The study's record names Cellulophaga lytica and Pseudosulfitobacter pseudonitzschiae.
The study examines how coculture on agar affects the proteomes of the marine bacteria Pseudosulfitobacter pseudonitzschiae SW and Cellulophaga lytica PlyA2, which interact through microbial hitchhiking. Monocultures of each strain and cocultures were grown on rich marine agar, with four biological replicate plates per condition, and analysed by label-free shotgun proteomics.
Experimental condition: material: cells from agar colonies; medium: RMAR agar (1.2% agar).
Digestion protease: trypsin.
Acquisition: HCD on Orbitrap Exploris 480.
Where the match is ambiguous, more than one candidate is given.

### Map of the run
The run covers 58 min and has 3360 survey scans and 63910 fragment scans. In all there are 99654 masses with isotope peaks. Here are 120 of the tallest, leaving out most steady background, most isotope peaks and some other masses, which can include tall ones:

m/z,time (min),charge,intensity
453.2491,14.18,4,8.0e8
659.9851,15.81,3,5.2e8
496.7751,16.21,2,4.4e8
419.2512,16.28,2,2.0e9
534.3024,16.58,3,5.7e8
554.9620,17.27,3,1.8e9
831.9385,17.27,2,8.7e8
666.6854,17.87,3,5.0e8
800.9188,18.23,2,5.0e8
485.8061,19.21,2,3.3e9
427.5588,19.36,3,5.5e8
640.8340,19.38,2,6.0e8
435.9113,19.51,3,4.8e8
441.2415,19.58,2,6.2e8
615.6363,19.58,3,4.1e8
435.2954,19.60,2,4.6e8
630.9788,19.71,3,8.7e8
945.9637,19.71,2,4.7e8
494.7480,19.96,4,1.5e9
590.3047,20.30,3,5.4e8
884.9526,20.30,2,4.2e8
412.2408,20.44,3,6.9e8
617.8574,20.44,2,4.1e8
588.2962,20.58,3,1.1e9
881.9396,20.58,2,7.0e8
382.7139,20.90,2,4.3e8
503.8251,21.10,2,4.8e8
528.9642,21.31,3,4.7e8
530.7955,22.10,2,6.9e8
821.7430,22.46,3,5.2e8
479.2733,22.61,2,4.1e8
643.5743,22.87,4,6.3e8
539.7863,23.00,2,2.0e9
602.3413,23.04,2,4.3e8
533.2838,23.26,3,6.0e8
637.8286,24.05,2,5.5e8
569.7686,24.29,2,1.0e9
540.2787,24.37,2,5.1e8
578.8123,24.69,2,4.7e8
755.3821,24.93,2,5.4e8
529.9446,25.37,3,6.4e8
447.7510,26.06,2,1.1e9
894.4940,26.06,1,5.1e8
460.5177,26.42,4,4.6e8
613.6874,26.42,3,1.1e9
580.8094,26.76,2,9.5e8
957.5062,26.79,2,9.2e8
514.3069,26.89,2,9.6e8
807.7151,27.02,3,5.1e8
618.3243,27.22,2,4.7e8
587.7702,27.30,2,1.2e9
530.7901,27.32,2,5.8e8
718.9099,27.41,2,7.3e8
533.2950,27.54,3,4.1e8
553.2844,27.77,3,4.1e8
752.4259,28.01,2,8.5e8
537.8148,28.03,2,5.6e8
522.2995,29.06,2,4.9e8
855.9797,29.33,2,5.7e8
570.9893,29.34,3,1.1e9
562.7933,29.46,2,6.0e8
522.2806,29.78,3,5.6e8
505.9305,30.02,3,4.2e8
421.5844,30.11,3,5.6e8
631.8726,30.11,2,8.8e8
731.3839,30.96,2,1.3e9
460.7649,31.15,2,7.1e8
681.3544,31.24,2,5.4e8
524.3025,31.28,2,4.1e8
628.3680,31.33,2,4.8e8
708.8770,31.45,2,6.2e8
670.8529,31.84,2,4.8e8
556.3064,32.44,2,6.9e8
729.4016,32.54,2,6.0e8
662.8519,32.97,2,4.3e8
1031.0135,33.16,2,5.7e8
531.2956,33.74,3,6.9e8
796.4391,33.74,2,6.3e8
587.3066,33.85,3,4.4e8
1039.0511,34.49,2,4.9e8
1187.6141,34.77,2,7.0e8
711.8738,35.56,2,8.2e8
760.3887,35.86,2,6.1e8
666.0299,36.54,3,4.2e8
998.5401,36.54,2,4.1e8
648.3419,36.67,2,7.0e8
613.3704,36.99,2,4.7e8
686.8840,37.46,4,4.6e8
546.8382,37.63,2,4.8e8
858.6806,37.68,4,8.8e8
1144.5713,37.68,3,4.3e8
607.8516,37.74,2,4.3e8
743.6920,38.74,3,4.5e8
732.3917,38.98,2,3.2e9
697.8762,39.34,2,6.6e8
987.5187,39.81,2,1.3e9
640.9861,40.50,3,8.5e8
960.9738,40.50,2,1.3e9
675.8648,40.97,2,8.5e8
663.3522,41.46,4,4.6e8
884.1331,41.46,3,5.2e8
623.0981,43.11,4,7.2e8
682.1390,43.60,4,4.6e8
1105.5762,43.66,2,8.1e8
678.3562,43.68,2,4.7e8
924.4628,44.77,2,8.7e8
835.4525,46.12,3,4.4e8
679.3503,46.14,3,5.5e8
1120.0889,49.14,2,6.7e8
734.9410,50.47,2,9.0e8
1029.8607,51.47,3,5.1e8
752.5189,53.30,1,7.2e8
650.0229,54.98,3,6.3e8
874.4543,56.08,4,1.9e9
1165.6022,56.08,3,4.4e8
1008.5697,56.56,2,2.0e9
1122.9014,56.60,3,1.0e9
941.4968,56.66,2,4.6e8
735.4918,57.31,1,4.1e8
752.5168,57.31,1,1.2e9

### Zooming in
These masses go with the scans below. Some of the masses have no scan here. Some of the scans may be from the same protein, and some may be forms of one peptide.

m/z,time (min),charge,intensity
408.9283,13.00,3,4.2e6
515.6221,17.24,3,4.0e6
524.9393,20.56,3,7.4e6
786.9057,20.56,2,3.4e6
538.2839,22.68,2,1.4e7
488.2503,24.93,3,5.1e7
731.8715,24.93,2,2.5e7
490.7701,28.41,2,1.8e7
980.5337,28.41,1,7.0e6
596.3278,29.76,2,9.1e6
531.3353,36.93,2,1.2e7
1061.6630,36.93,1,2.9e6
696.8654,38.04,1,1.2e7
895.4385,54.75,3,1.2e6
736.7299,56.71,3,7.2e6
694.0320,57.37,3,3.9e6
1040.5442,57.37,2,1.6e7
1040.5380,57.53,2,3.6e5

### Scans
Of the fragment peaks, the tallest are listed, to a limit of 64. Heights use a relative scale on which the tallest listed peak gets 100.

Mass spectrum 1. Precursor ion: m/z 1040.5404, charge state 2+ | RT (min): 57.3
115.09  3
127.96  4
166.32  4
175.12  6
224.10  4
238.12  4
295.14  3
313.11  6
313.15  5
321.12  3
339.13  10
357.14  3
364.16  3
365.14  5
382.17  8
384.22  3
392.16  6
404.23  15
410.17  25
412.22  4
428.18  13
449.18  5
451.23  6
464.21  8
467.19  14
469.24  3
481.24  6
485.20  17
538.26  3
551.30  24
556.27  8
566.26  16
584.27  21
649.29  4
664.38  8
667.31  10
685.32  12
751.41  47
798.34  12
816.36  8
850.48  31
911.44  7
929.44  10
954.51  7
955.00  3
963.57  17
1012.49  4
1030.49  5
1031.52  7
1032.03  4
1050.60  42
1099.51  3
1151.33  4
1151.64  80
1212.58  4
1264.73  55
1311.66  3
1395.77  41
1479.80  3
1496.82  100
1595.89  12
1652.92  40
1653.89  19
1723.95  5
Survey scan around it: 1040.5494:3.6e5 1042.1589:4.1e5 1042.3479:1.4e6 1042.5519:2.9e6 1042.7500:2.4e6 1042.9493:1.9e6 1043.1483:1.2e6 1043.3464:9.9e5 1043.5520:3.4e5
Fragment ions:
y1 +R 175.12
y3 +TQ 404.23
y4 +F 551.30
y5 +L 664.38
y6 +S 751.41
y7 +V 850.48
y8 +L 963.57
y9 +S 1050.60
y10 +T 1151.64
y11 +L 1264.73
y12 +M 1395.77
y13 +T 1496.82
y14 +V 1595.89
y15 +G 1652.92
y16 +A 1723.95
y18^2+ +PS 954.51
b4 357.14
b5 +A 428.18
b6 +G 485.20
b7 +V 584.27
b8 +T 685.32
b9 +M 816.36
b10 +L 929.44
b11 +T 1030.49
y13-NH3 1479.80
b4-H2O 339.13
b5-H2O 410.17
b6-H2O 467.19
b7-H2O 566.26
b8-H2O 667.31
b9-H2O 798.34
b10-H2O 911.44
b11-H2O 1012.49
b12-H2O 1099.51
b13-H2O 1212.58
b14-H2O 1311.66
a7 556.27
precursor-NH3^2+ 1032.03
int GPSA 313.15
int PSAGV 412.22
Call: DGPSAGVTMLTSLVSLFTQR (99%)
Source protein: Lon protease (lon, F0RGJ1)

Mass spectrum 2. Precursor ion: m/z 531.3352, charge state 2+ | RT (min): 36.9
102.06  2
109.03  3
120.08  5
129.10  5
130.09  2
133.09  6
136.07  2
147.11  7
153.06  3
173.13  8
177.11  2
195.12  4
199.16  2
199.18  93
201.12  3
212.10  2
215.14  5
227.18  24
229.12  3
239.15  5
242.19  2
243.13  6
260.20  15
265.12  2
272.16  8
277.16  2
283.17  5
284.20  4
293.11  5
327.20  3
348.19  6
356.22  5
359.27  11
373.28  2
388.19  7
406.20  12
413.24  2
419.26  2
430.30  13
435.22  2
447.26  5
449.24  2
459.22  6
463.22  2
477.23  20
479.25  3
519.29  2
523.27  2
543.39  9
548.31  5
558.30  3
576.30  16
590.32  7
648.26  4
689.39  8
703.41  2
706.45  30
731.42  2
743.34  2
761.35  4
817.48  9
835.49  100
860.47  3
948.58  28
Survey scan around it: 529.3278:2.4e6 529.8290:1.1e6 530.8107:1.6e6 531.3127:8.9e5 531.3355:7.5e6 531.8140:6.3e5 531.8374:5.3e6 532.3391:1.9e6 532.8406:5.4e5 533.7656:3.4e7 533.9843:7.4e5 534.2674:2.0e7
Fragment ions:
y1 +K 147.11
y2 +L 260.20
y3 +V 359.27
y4 +A 430.30
y5 +L 543.39
y6 +Y 706.45
y7 +E 835.49
y8 +I 948.58
b2 +II 227.18
b3 +E 356.22
b4 +Y 519.29
b6 +LA 703.41
y1-H2O 129.10
y1-NH3 130.09
y2-H2O 242.19
y7-H2O 817.48
a2 199.18
int IE-CO 215.14
int IE 243.13
int EY-CO 265.12
int YL 277.16
int LAV 284.20
int EY 293.11
int YLA 348.19
int IEY-H2O 388.19
int IEY 406.20
int YLAV 447.26
int EYLA 477.23
immonium E 102.06
immonium Y 136.07
Call: IIEYLAVLK (99%)
Source protein: Lon protease (lon, F0RGJ1)

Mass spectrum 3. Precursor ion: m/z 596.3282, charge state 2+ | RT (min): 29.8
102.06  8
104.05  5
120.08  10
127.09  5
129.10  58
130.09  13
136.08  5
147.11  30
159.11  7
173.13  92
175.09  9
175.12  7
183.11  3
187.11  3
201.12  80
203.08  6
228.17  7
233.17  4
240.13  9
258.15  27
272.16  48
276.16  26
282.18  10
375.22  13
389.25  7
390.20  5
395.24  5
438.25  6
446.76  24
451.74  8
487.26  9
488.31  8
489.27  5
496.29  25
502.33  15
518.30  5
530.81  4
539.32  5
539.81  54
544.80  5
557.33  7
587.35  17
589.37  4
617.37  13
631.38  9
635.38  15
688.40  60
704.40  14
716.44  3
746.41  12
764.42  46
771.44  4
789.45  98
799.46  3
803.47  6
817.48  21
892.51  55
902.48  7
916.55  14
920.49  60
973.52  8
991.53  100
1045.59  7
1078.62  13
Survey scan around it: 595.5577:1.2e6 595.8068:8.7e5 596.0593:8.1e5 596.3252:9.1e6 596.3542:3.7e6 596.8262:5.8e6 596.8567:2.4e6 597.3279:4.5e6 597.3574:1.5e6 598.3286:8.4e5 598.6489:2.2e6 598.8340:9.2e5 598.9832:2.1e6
Fragment ions:
y1 +R 175.12
y3 +TL 389.25
y4 +I 502.33
y5 +E 631.38
y6 +G 688.40
y7 +T 789.45
y8 +M 920.49
y9 +A 991.53
b2 +SL 201.12
b3 +A 272.16
y7-H2O 771.44
y8-H2O 902.48
y8-H2O^2+ 451.74
y9-H2O 973.52
y9-H2O^2+ 487.26
b2-H2O 183.11
a2 173.13
int AM-CO 175.09
int AM 203.08
immonium E 102.06
immonium M 104.05
Call: SLAMTGEITLR (99%)
Source protein: Lon protease (lon, F0RGJ1)

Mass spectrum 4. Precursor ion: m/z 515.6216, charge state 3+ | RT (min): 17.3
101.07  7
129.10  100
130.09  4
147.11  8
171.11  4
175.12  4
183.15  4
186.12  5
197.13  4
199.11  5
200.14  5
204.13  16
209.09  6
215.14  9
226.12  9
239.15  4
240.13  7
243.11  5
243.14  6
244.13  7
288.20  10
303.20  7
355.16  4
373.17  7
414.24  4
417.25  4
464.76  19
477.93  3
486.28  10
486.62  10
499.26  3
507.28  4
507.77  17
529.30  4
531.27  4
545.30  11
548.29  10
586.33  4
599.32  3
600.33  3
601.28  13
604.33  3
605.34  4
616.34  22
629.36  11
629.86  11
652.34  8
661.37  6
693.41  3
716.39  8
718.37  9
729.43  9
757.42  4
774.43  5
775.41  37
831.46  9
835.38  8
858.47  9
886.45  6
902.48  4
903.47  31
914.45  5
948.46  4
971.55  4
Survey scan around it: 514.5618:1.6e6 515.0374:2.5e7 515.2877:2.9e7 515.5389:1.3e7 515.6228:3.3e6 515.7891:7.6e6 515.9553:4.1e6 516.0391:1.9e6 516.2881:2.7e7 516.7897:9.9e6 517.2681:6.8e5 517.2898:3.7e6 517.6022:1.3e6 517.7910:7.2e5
Fragment ions:
y1 +K 147.11
y6 835.38
y7 +L 948.46
y8^2+ +I 531.27
y10^2+ +EI 652.34
y11^2+ +K 716.39
y11^3+ 477.93
y1-H2O 129.10
y1-NH3 130.09
Call: IKEIILC[+71.0371]EDNRK (80%)
Source protein: Lon protease (lon, F0RGJ1), if the peptide is right

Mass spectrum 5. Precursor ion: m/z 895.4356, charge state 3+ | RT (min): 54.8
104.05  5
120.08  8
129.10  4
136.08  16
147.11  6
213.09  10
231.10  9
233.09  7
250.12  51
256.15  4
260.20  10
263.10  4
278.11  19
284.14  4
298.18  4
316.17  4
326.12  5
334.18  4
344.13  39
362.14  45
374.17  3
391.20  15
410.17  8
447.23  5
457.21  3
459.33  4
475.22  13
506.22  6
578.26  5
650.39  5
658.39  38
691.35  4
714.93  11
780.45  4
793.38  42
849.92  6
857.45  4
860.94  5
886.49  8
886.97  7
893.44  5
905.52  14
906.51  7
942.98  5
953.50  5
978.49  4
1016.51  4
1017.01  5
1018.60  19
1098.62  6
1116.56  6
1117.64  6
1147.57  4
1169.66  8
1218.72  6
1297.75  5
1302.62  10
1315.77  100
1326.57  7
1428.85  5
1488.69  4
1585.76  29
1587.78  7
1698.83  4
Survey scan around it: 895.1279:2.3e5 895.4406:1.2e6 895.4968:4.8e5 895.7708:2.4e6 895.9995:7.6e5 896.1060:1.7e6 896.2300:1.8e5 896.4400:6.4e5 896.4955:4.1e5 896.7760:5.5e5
Fragment ions:
y1 +K 147.11
y2 +L 260.20
y5 +KFD 650.39
y8 +STD 953.50
y9 +Y 1116.56
y11 +GE 1302.62
y12 +W 1488.69
y13 +P 1585.76
y13^2+ 793.38
y14 +L 1698.83
y14^2+ 849.92
y15^2+ +S 893.44
y16^2+ +V 942.98
y17^2+ +F 1016.51
b2 +NY 278.11
b3 +L 391.20
b4 +D 506.22
y1-H2O 129.10
b3-NH3 374.17
a2 250.12
int SLP 298.18
int FVS-H2O 316.17
int FVS 334.18
int DFF 410.17
immonium F 120.08
immonium Y 136.08
y17^2+ 13C 1017.01
Call: NYLDFFVSLPWGEYSTDKFDLK (99%)
Source protein: Lon protease (lon, F0RGJ1)

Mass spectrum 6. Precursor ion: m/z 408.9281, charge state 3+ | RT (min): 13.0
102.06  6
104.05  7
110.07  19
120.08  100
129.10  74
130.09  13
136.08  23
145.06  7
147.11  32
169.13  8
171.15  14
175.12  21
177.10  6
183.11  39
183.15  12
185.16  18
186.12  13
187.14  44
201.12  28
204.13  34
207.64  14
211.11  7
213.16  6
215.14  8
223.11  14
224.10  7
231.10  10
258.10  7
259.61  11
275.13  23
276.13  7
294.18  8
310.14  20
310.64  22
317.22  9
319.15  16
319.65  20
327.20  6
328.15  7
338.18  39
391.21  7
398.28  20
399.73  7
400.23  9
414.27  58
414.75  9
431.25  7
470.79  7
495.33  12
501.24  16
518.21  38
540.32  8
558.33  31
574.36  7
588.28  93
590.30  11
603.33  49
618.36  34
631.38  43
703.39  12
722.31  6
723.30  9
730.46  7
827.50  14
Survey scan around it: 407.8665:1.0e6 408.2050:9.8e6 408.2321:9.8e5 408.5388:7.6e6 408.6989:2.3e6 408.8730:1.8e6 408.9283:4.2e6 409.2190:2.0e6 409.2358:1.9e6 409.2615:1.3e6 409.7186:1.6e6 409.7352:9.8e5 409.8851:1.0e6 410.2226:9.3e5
Fragment ions:
y1 +K 147.11
y5 574.36
y6 +G 631.38
y8 +PV 827.50
y9^2+ +L 470.79
b2 +GK 186.12
b4 +VL 398.28
b5 +P 495.33
y1-H2O 129.10
y1-NH3 130.09
immonium E 102.06
Call: GKVLPVGGIKEK (90%)
Source protein: Lon protease (lon, F0RGJ1)

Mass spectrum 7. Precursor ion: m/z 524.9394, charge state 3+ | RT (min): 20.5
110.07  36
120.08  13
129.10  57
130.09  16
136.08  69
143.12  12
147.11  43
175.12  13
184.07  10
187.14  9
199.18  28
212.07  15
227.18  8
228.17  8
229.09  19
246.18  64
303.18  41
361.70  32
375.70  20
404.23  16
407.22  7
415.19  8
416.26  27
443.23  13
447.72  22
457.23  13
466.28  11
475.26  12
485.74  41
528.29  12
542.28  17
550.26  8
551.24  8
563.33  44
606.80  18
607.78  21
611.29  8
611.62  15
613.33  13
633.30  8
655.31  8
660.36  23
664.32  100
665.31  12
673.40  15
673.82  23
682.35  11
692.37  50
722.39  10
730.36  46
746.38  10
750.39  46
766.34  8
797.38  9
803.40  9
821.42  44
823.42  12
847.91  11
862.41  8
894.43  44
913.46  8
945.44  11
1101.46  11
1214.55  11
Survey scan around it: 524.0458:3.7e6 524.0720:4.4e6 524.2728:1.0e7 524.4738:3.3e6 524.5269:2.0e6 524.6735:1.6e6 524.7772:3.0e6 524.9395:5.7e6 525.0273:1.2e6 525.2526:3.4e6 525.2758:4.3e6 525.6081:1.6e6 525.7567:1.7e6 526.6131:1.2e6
Fragment ions:
y1 +K 147.11
y2 +V 246.18
y6 660.36
y7 +Y 823.42
y11^2+ 673.82
y12^2+ +L 730.36
b2 +IL 227.18
b5 +DRD 613.33
b6 +H 750.39
b6^2+ 375.70
b7 +Y 913.46
b7^2+ 457.23
b8^2+ +G 485.74
b9^2+ +L 542.28
b10^2+ +E 606.80
b11^2+ +D 664.32
y1-H2O 129.10
y1-NH3 130.09
y2-H2O 228.17
y11-NH3^2+ 665.31
b11-H2O^2+ 655.31
a2 199.18
a6 722.39
int GLED 415.19
immonium H 110.07
immonium Y 136.08
Call: ILDRDHYGLEDVK (99%)
Source protein: Lon protease (lon, F0RGJ1)
Further peaks fit a co-eluting peptide: NNEEFLGAR (2+), giving y1 175.12, b2 229.09, y3 303.18, y4 416.26, y5 563.33, y6 692.37, y7 821.42

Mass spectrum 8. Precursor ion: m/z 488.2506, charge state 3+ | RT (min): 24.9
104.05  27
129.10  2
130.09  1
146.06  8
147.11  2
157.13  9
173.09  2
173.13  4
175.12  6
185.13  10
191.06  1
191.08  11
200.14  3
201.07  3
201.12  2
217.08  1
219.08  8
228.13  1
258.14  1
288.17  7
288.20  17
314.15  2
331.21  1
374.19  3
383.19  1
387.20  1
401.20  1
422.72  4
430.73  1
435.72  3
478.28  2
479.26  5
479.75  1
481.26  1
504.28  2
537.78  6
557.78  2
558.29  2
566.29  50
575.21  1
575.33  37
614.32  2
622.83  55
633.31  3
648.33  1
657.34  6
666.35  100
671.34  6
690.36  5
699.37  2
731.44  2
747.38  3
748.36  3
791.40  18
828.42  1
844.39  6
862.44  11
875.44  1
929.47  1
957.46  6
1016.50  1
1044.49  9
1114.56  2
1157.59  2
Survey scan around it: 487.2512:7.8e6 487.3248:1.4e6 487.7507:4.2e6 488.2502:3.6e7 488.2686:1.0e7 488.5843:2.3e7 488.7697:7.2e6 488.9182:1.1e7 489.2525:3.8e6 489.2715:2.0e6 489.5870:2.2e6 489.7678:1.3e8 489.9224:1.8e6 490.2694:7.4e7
Fragment ions:
y1 +R 175.12
y2 +I 288.20
y4 +SE 504.28
y5 +E 633.31
y6 +D 748.36
y9^2+ +GLR 537.78
y10^2+ +G 566.29
y11^2+ +L 622.83
y12^2+ +S 666.35
b2 +MS 219.08
y10-NH3 1114.56
y10-NH3^2+ 557.78
y11-NH3^2+ 614.32
y12-H2O^2+ 657.34
b2-H2O 201.07
b3-H2O 314.15
a2 191.08
int SL-CO 173.13
int SL 201.12
int ES 217.08
int LGG 228.13
int SLG 258.14
immonium M 104.05
Call: MSLGGLRDESEIR (99%)
Source protein: Lon protease (lon, F0RGJ1)
Further peaks fit a co-eluting peptide: IATDPFVGR (2+), giving b2 185.13, y3 331.21, b4 401.20, y4 478.28, y5 575.33, y6 690.36, y7 791.40, y8 862.44

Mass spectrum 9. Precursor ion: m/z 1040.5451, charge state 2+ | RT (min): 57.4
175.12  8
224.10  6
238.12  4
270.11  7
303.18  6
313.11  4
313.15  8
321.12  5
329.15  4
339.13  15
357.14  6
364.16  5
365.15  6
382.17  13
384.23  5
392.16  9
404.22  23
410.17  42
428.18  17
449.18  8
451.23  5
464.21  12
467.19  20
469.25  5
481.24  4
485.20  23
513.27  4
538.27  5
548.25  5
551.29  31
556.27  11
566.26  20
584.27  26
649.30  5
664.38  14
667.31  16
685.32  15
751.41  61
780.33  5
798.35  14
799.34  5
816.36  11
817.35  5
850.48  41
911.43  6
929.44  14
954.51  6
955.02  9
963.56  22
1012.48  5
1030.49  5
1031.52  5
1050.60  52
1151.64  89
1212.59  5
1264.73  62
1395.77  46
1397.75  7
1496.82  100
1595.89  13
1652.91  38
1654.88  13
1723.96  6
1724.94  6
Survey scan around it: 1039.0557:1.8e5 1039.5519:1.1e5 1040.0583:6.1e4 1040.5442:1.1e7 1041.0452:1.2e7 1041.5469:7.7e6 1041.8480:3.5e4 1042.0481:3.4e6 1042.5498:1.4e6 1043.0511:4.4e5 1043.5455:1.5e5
Same precursor as scan 1 and at about the same time. The peaks in common include that scan's y9, y10, y11, y12, y13, y14, y15 and y18^2+.
Fragment ions:
y1 +R 175.12
y2 +Q 303.18
y3 +T 404.22
y4 +F 551.29
y5 +L 664.38
y6 +S 751.41
y7 +V 850.48
y8 +L 963.56
y9 +S 1050.60
y10 +T 1151.64
y11 +L 1264.73
y12 +M 1395.77
y13 +T 1496.82
y14 +V 1595.89
y15 +G 1652.91
y18^2+ +PSA 954.51
b3 +DGP 270.11
b4 +S 357.14
b5 +A 428.18
b6 +G 485.20
b7 +V 584.27
b8 +T 685.32
b9 +M 816.36
b10 +L 929.44
b11 +T 1030.49
b4-H2O 339.13
b5-H2O 410.17
b6-H2O 467.19
b7-H2O 566.26
b8-H2O 667.31
b9-H2O 798.35
b10-H2O 911.43
b11-H2O 1012.48
b13-H2O 1212.59
a4 329.15
a7 556.27
int GPSA 313.15
int PSAGVT 513.27
Call: DGPSAGVTMLTSLVSLFTQR (99%)
Source protein: Lon protease (lon, F0RGJ1)

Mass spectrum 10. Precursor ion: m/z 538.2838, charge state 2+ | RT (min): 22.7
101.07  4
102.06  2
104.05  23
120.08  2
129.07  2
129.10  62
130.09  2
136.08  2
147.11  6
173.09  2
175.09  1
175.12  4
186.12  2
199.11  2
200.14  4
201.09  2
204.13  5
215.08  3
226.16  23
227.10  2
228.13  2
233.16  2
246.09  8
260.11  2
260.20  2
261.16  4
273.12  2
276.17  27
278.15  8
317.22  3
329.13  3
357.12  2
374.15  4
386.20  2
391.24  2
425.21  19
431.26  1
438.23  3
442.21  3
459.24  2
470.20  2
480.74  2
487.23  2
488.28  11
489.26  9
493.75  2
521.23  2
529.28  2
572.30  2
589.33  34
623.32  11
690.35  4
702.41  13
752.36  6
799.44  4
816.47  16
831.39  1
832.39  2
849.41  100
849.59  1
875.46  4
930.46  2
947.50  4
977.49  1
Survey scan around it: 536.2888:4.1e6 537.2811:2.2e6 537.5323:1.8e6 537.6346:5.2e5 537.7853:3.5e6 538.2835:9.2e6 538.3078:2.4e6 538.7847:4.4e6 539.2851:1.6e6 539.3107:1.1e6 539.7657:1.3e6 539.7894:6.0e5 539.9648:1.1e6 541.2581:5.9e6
Fragment ions:
y1 +K 147.11
y2 +G 204.13
y3 +L 317.22
y4 +N 431.26
y5 +G 488.28
y6 +T 589.33
y7 +I 702.41
y9 +MN 947.50
b2 +GA 129.07
b3 +M 260.11
b4 +N 374.15
b5 +I 487.23
y1-H2O 129.10
y1-NH3 130.09
y2-H2O 186.12
y6-NH3 572.30
y8-NH3 799.44
y9-NH3 930.46
b4-NH3 357.12
b5-NH3 470.20
a2 101.07
a5 459.24
precursor-H2O^2+ 529.28
int TGN 273.12
int NITG 386.20
immonium M 104.05
Call: GAMNITGNLGK (99%)
Source protein: Lon protease (lon, F0RGJ1)

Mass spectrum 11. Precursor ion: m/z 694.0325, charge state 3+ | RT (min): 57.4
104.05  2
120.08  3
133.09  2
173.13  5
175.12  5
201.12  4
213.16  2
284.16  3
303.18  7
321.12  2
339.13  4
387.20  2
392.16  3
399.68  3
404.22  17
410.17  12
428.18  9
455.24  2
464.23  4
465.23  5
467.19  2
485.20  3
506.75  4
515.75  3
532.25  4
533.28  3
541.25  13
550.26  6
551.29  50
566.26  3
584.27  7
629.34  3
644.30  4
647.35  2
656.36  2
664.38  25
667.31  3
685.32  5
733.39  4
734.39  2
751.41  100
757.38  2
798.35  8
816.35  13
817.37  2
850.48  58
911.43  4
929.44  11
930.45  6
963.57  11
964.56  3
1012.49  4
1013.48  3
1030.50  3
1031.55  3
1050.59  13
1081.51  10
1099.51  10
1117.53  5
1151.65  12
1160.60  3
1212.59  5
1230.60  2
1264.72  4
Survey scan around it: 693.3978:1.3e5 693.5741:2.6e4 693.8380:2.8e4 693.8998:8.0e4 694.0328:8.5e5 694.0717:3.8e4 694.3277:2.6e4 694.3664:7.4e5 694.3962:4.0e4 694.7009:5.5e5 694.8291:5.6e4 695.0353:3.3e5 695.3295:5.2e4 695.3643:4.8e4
The same neutral mass as scan 9, in a different charge state and at about the same time. Recurring here: scan 9's y4, y5, y6, y7, y8, y9, y10 and y11.
Fragment ions:
y1 +R 175.12
y2 +Q 303.18
y3 +T 404.22
y4 +F 551.29
y5 +L 664.38
y6 +S 751.41
y7 +V 850.48
y8 +L 963.57
y9 +S 1050.59
y10 +T 1151.65
y11 +L 1264.72
b5 428.18
b6 +G 485.20
b7 +V 584.27
b8 +T 685.32
b9 +M 816.35
b10 +L 929.44
b11 +T 1030.50
b12 +S 1117.53
b13 +L 1230.60
y3-NH3 387.20
y4-H2O 533.28
y5-NH3 647.35
y6-H2O 733.39
y6-NH3 734.39
b4-H2O 339.13
b5-H2O 410.17
b6-H2O 467.19
b7-H2O 566.26
b8-H2O 667.31
b9-H2O 798.35
b10-H2O 911.43
b11-H2O 1012.49
b12-H2O 1099.51
b13-H2O 1212.59
int VT-CO 173.13
int VT 201.12
int LV 213.16
immonium M 104.05
immonium F 120.08
Call: DGPSAGVTMLTSLVSLFTQR (99%)
Source protein: Lon protease (lon, F0RGJ1)

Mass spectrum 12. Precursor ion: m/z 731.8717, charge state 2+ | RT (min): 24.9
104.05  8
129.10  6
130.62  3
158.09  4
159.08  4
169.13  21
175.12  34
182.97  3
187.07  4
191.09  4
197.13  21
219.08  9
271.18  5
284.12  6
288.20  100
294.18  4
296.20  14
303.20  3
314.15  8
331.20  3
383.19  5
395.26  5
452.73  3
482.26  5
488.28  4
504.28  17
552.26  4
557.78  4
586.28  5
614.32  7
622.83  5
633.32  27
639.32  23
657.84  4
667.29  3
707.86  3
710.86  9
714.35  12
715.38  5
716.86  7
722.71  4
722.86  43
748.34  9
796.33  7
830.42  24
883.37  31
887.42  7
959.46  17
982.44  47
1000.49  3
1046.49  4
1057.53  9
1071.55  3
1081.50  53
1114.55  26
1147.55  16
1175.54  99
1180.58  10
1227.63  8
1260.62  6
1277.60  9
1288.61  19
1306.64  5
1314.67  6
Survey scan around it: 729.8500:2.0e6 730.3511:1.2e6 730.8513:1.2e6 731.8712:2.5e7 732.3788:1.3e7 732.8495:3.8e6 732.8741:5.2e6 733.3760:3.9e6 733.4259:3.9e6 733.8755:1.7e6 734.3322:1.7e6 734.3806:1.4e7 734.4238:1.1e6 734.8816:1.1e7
Same neutral mass as scan 8, in a different charge state and at about the same time. The peaks in common include that scan's b2, y1, y2, y4, y5 and y11^2+.
Fragment ions:
y1 +R 175.12
y2 +I 288.20
y4 +SE 504.28
y5 +E 633.32
y6 +D 748.34
y7^2+ +R 452.73
y11^2+ 622.83
b2 +MS 219.08
b7 715.38
b8 +D 830.42
b9 +E 959.46
b10 +S 1046.49
b11 +E 1175.54
b12 +I 1288.61
y1-NH3 158.09
y2-NH3 271.18
y7-NH3 887.42
y8-NH3 1000.49
y9-NH3 1057.53
y10-NH3 1114.55
y10-NH3^2+ 557.78
y11-NH3 1227.63
y11-NH3^2+ 614.32
y12-NH3 1314.67
y12-NH3^2+ 657.84
b3-H2O 314.15
a2 191.09
a11 1147.55
a12 1260.62
precursor-H2O^2+ 722.86
immonium M 104.05
Call: MSLGGLRDESEIR (99%)
Source protein: Lon protease (lon, F0RGJ1)
Further peaks fit a co-eluting peptide: GEPVVVSEDEEFK (2+), giving b2 187.07, b3 284.12, y2 294.18, b4 383.19, b5 482.26, y4 552.26, y5 667.29, y6 796.33, y7 883.37, y8 982.44, y9 1081.50, y10 1180.58

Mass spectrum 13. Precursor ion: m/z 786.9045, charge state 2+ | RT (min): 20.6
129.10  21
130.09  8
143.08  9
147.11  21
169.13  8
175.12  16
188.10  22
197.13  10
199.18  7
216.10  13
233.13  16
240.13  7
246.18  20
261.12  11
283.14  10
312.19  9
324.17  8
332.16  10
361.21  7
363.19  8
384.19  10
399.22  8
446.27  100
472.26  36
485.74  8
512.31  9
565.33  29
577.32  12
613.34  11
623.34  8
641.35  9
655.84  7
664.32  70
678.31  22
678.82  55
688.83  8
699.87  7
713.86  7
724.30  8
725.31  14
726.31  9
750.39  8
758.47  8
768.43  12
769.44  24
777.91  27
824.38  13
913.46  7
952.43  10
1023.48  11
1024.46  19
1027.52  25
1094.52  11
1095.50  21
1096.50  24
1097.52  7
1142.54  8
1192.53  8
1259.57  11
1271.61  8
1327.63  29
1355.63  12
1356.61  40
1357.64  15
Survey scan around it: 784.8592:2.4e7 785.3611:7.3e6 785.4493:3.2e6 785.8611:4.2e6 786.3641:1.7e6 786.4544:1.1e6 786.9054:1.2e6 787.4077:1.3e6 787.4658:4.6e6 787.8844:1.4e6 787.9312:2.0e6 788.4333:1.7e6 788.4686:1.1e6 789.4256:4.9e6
The same neutral mass as scan 7, at another charge and at about the same time. Recurring here: scan 7's b6, b7, b8^2+, b11^2+, y1 and y2.
Fragment ions:
y1 +K 147.11
y2 +V 246.18
y3 +D 361.21
b6 750.39
b7 +Y 913.46
b8^2+ +G 485.74
b11 +LED 1327.63
b11^2+ 664.32
b12^2+ +V 713.86
y1-H2O 129.10
y1-NH3 130.09
a2 199.18
precursor-H2O^2+ 777.91
Call: ILDRDHYGLEDVK (99%)
Source protein: Lon protease (lon, F0RGJ1)

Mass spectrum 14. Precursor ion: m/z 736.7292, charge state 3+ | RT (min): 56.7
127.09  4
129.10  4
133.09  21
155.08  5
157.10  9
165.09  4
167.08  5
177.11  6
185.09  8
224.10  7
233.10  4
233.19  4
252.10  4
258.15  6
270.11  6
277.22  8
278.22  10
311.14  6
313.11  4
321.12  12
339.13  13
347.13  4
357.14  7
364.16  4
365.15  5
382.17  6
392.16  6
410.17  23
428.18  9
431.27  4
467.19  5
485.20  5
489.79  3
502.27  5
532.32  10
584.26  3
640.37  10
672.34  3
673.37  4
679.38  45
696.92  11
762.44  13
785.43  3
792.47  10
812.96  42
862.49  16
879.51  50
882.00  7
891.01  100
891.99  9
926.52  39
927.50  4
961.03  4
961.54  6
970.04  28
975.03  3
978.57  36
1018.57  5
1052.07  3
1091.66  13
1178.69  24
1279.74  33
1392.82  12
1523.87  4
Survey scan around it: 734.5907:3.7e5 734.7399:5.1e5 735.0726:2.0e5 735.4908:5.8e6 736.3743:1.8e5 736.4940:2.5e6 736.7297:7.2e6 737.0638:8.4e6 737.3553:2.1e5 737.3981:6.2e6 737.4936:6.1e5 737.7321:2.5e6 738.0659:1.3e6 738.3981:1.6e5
Against scan 11, the neutral mass is about 128.09 Da heavier. Shared peaks include scan 11's b5, b6 and b7. Shifted by that mass: that scan's y2 to 431.27 (y3 here), y3 to 532.32 (y4 here), y4 to 679.38 (y5 here), y5 to 792.47 (y6 here), y6 to 879.51 (y7 here).
Fragment ions:
y3 +QRK 431.27
y4 +T 532.32
y5 +F 679.38
y6 +L 792.47
y7 +S 879.51
y8 +V 978.57
y8^2+ 489.79
y9 +L 1091.66
y10 +S 1178.69
y11 +T 1279.74
y11^2+ 640.37
y12 +L 1392.82
y12^2+ 696.92
y13 +M 1523.87
y13^2+ 762.44
y14^2+ +T 812.96
y15^2+ +V 862.49
y16^2+ +G 891.01
y17^2+ +A 926.52
y18^2+ +S 970.04
y19^2+ +P 1018.57
b3 +DGP 270.11
b4 +S 357.14
b5 +A 428.18
b6 +G 485.20
b7 +V 584.26
y1-H2O 129.10
y8-NH3 961.54
y16-H2O^2+ 882.00
y18-H2O^2+ 961.03
b3-H2O 252.10
b4-H2O 339.13
b5-H2O 410.17
b6-H2O 467.19
int GP-CO 127.09
int GP 155.08
int GV 157.10
int PS-H2O 167.08
int PS 185.09
int TM 233.10
int GVT 258.15
Call: DGPSAGVTMLTSLVSLFTQRK (99%)
Source protein: Lon protease (lon, F0RGJ1)

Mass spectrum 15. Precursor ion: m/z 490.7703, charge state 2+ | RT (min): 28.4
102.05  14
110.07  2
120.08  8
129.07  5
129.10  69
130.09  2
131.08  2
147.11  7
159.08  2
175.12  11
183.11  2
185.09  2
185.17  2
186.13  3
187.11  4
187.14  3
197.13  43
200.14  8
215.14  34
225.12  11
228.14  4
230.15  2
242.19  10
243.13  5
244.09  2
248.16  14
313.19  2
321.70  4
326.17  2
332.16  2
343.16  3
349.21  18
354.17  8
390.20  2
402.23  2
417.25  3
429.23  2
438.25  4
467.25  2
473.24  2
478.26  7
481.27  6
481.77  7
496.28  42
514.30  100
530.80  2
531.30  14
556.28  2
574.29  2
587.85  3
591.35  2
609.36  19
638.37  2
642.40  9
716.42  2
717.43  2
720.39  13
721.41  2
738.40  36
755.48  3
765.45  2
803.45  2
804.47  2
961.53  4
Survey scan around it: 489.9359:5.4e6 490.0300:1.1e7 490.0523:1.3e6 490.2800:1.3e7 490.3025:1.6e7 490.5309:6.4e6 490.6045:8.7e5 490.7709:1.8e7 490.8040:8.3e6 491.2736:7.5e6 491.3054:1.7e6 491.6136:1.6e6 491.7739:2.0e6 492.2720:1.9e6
Fragment ions:
y1 +K 147.11
y2 +T 248.16
y3 +T 349.21
y4 +F 496.28
y5 +I 609.36
y6 +E 738.40
b2 +EI 243.13
y1-H2O 129.10
y1-NH3 130.09
y2-H2O 230.15
y4-H2O 478.26
y5-H2O 591.35
y6-H2O 720.39
b2-H2O 225.12
b3-H2O 354.17
b4-H2O 467.25
a1 102.05
a2 215.14
int EIF 390.20
immonium F 120.08
Call: EIEIFTTK (99%)
Source protein: MscS Mechanosensitive ion channel (Celly_0147, F0RG22)

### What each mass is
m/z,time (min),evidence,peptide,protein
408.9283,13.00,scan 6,GKVLPVGGIKEK,lon
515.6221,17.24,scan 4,IKEIILC[+71.0371]EDNRK (uncertain),"lon, if the peptide is right"
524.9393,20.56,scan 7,ILDRDHYGLEDVK,lon
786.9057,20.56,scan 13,ILDRDHYGLEDVK,lon
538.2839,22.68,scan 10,GAMNITGNLGK,lon
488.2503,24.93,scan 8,MSLGGLRDESEIR,lon
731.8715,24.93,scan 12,MSLGGLRDESEIR,lon
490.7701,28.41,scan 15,EIEIFTTK,MscS Mechanosensitive ion channel (F0RG22)
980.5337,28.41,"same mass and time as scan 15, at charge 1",EIEIFTTK,MscS Mechanosensitive ion channel (F0RG22)
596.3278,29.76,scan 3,SLAMTGEITLR,lon
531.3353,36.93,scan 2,IIEYLAVLK,lon
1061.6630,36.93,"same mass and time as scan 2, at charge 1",IIEYLAVLK,lon
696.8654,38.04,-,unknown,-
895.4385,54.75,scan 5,NYLDFFVSLPWGEYSTDKFDLK,lon
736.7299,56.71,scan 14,DGPSAGVTMLTSLVSLFTQRK,lon
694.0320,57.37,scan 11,DGPSAGVTMLTSLVSLFTQR,lon
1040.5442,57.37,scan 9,DGPSAGVTMLTSLVSLFTQR,lon
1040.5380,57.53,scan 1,DGPSAGVTMLTSLVSLFTQR,lon

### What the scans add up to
- Scans 1, 2, 3, 5, 6, 7, 8, 9, 10, 11, 12, 13 and 14: 9 peptides of Lon protease (lon, F0RGJ1). These scans cover residues 325-346, 351-363, 366-374, 412-424, 654-664, 708-728 and 732-754 of its 814 residues. Scan 4 may belong here too.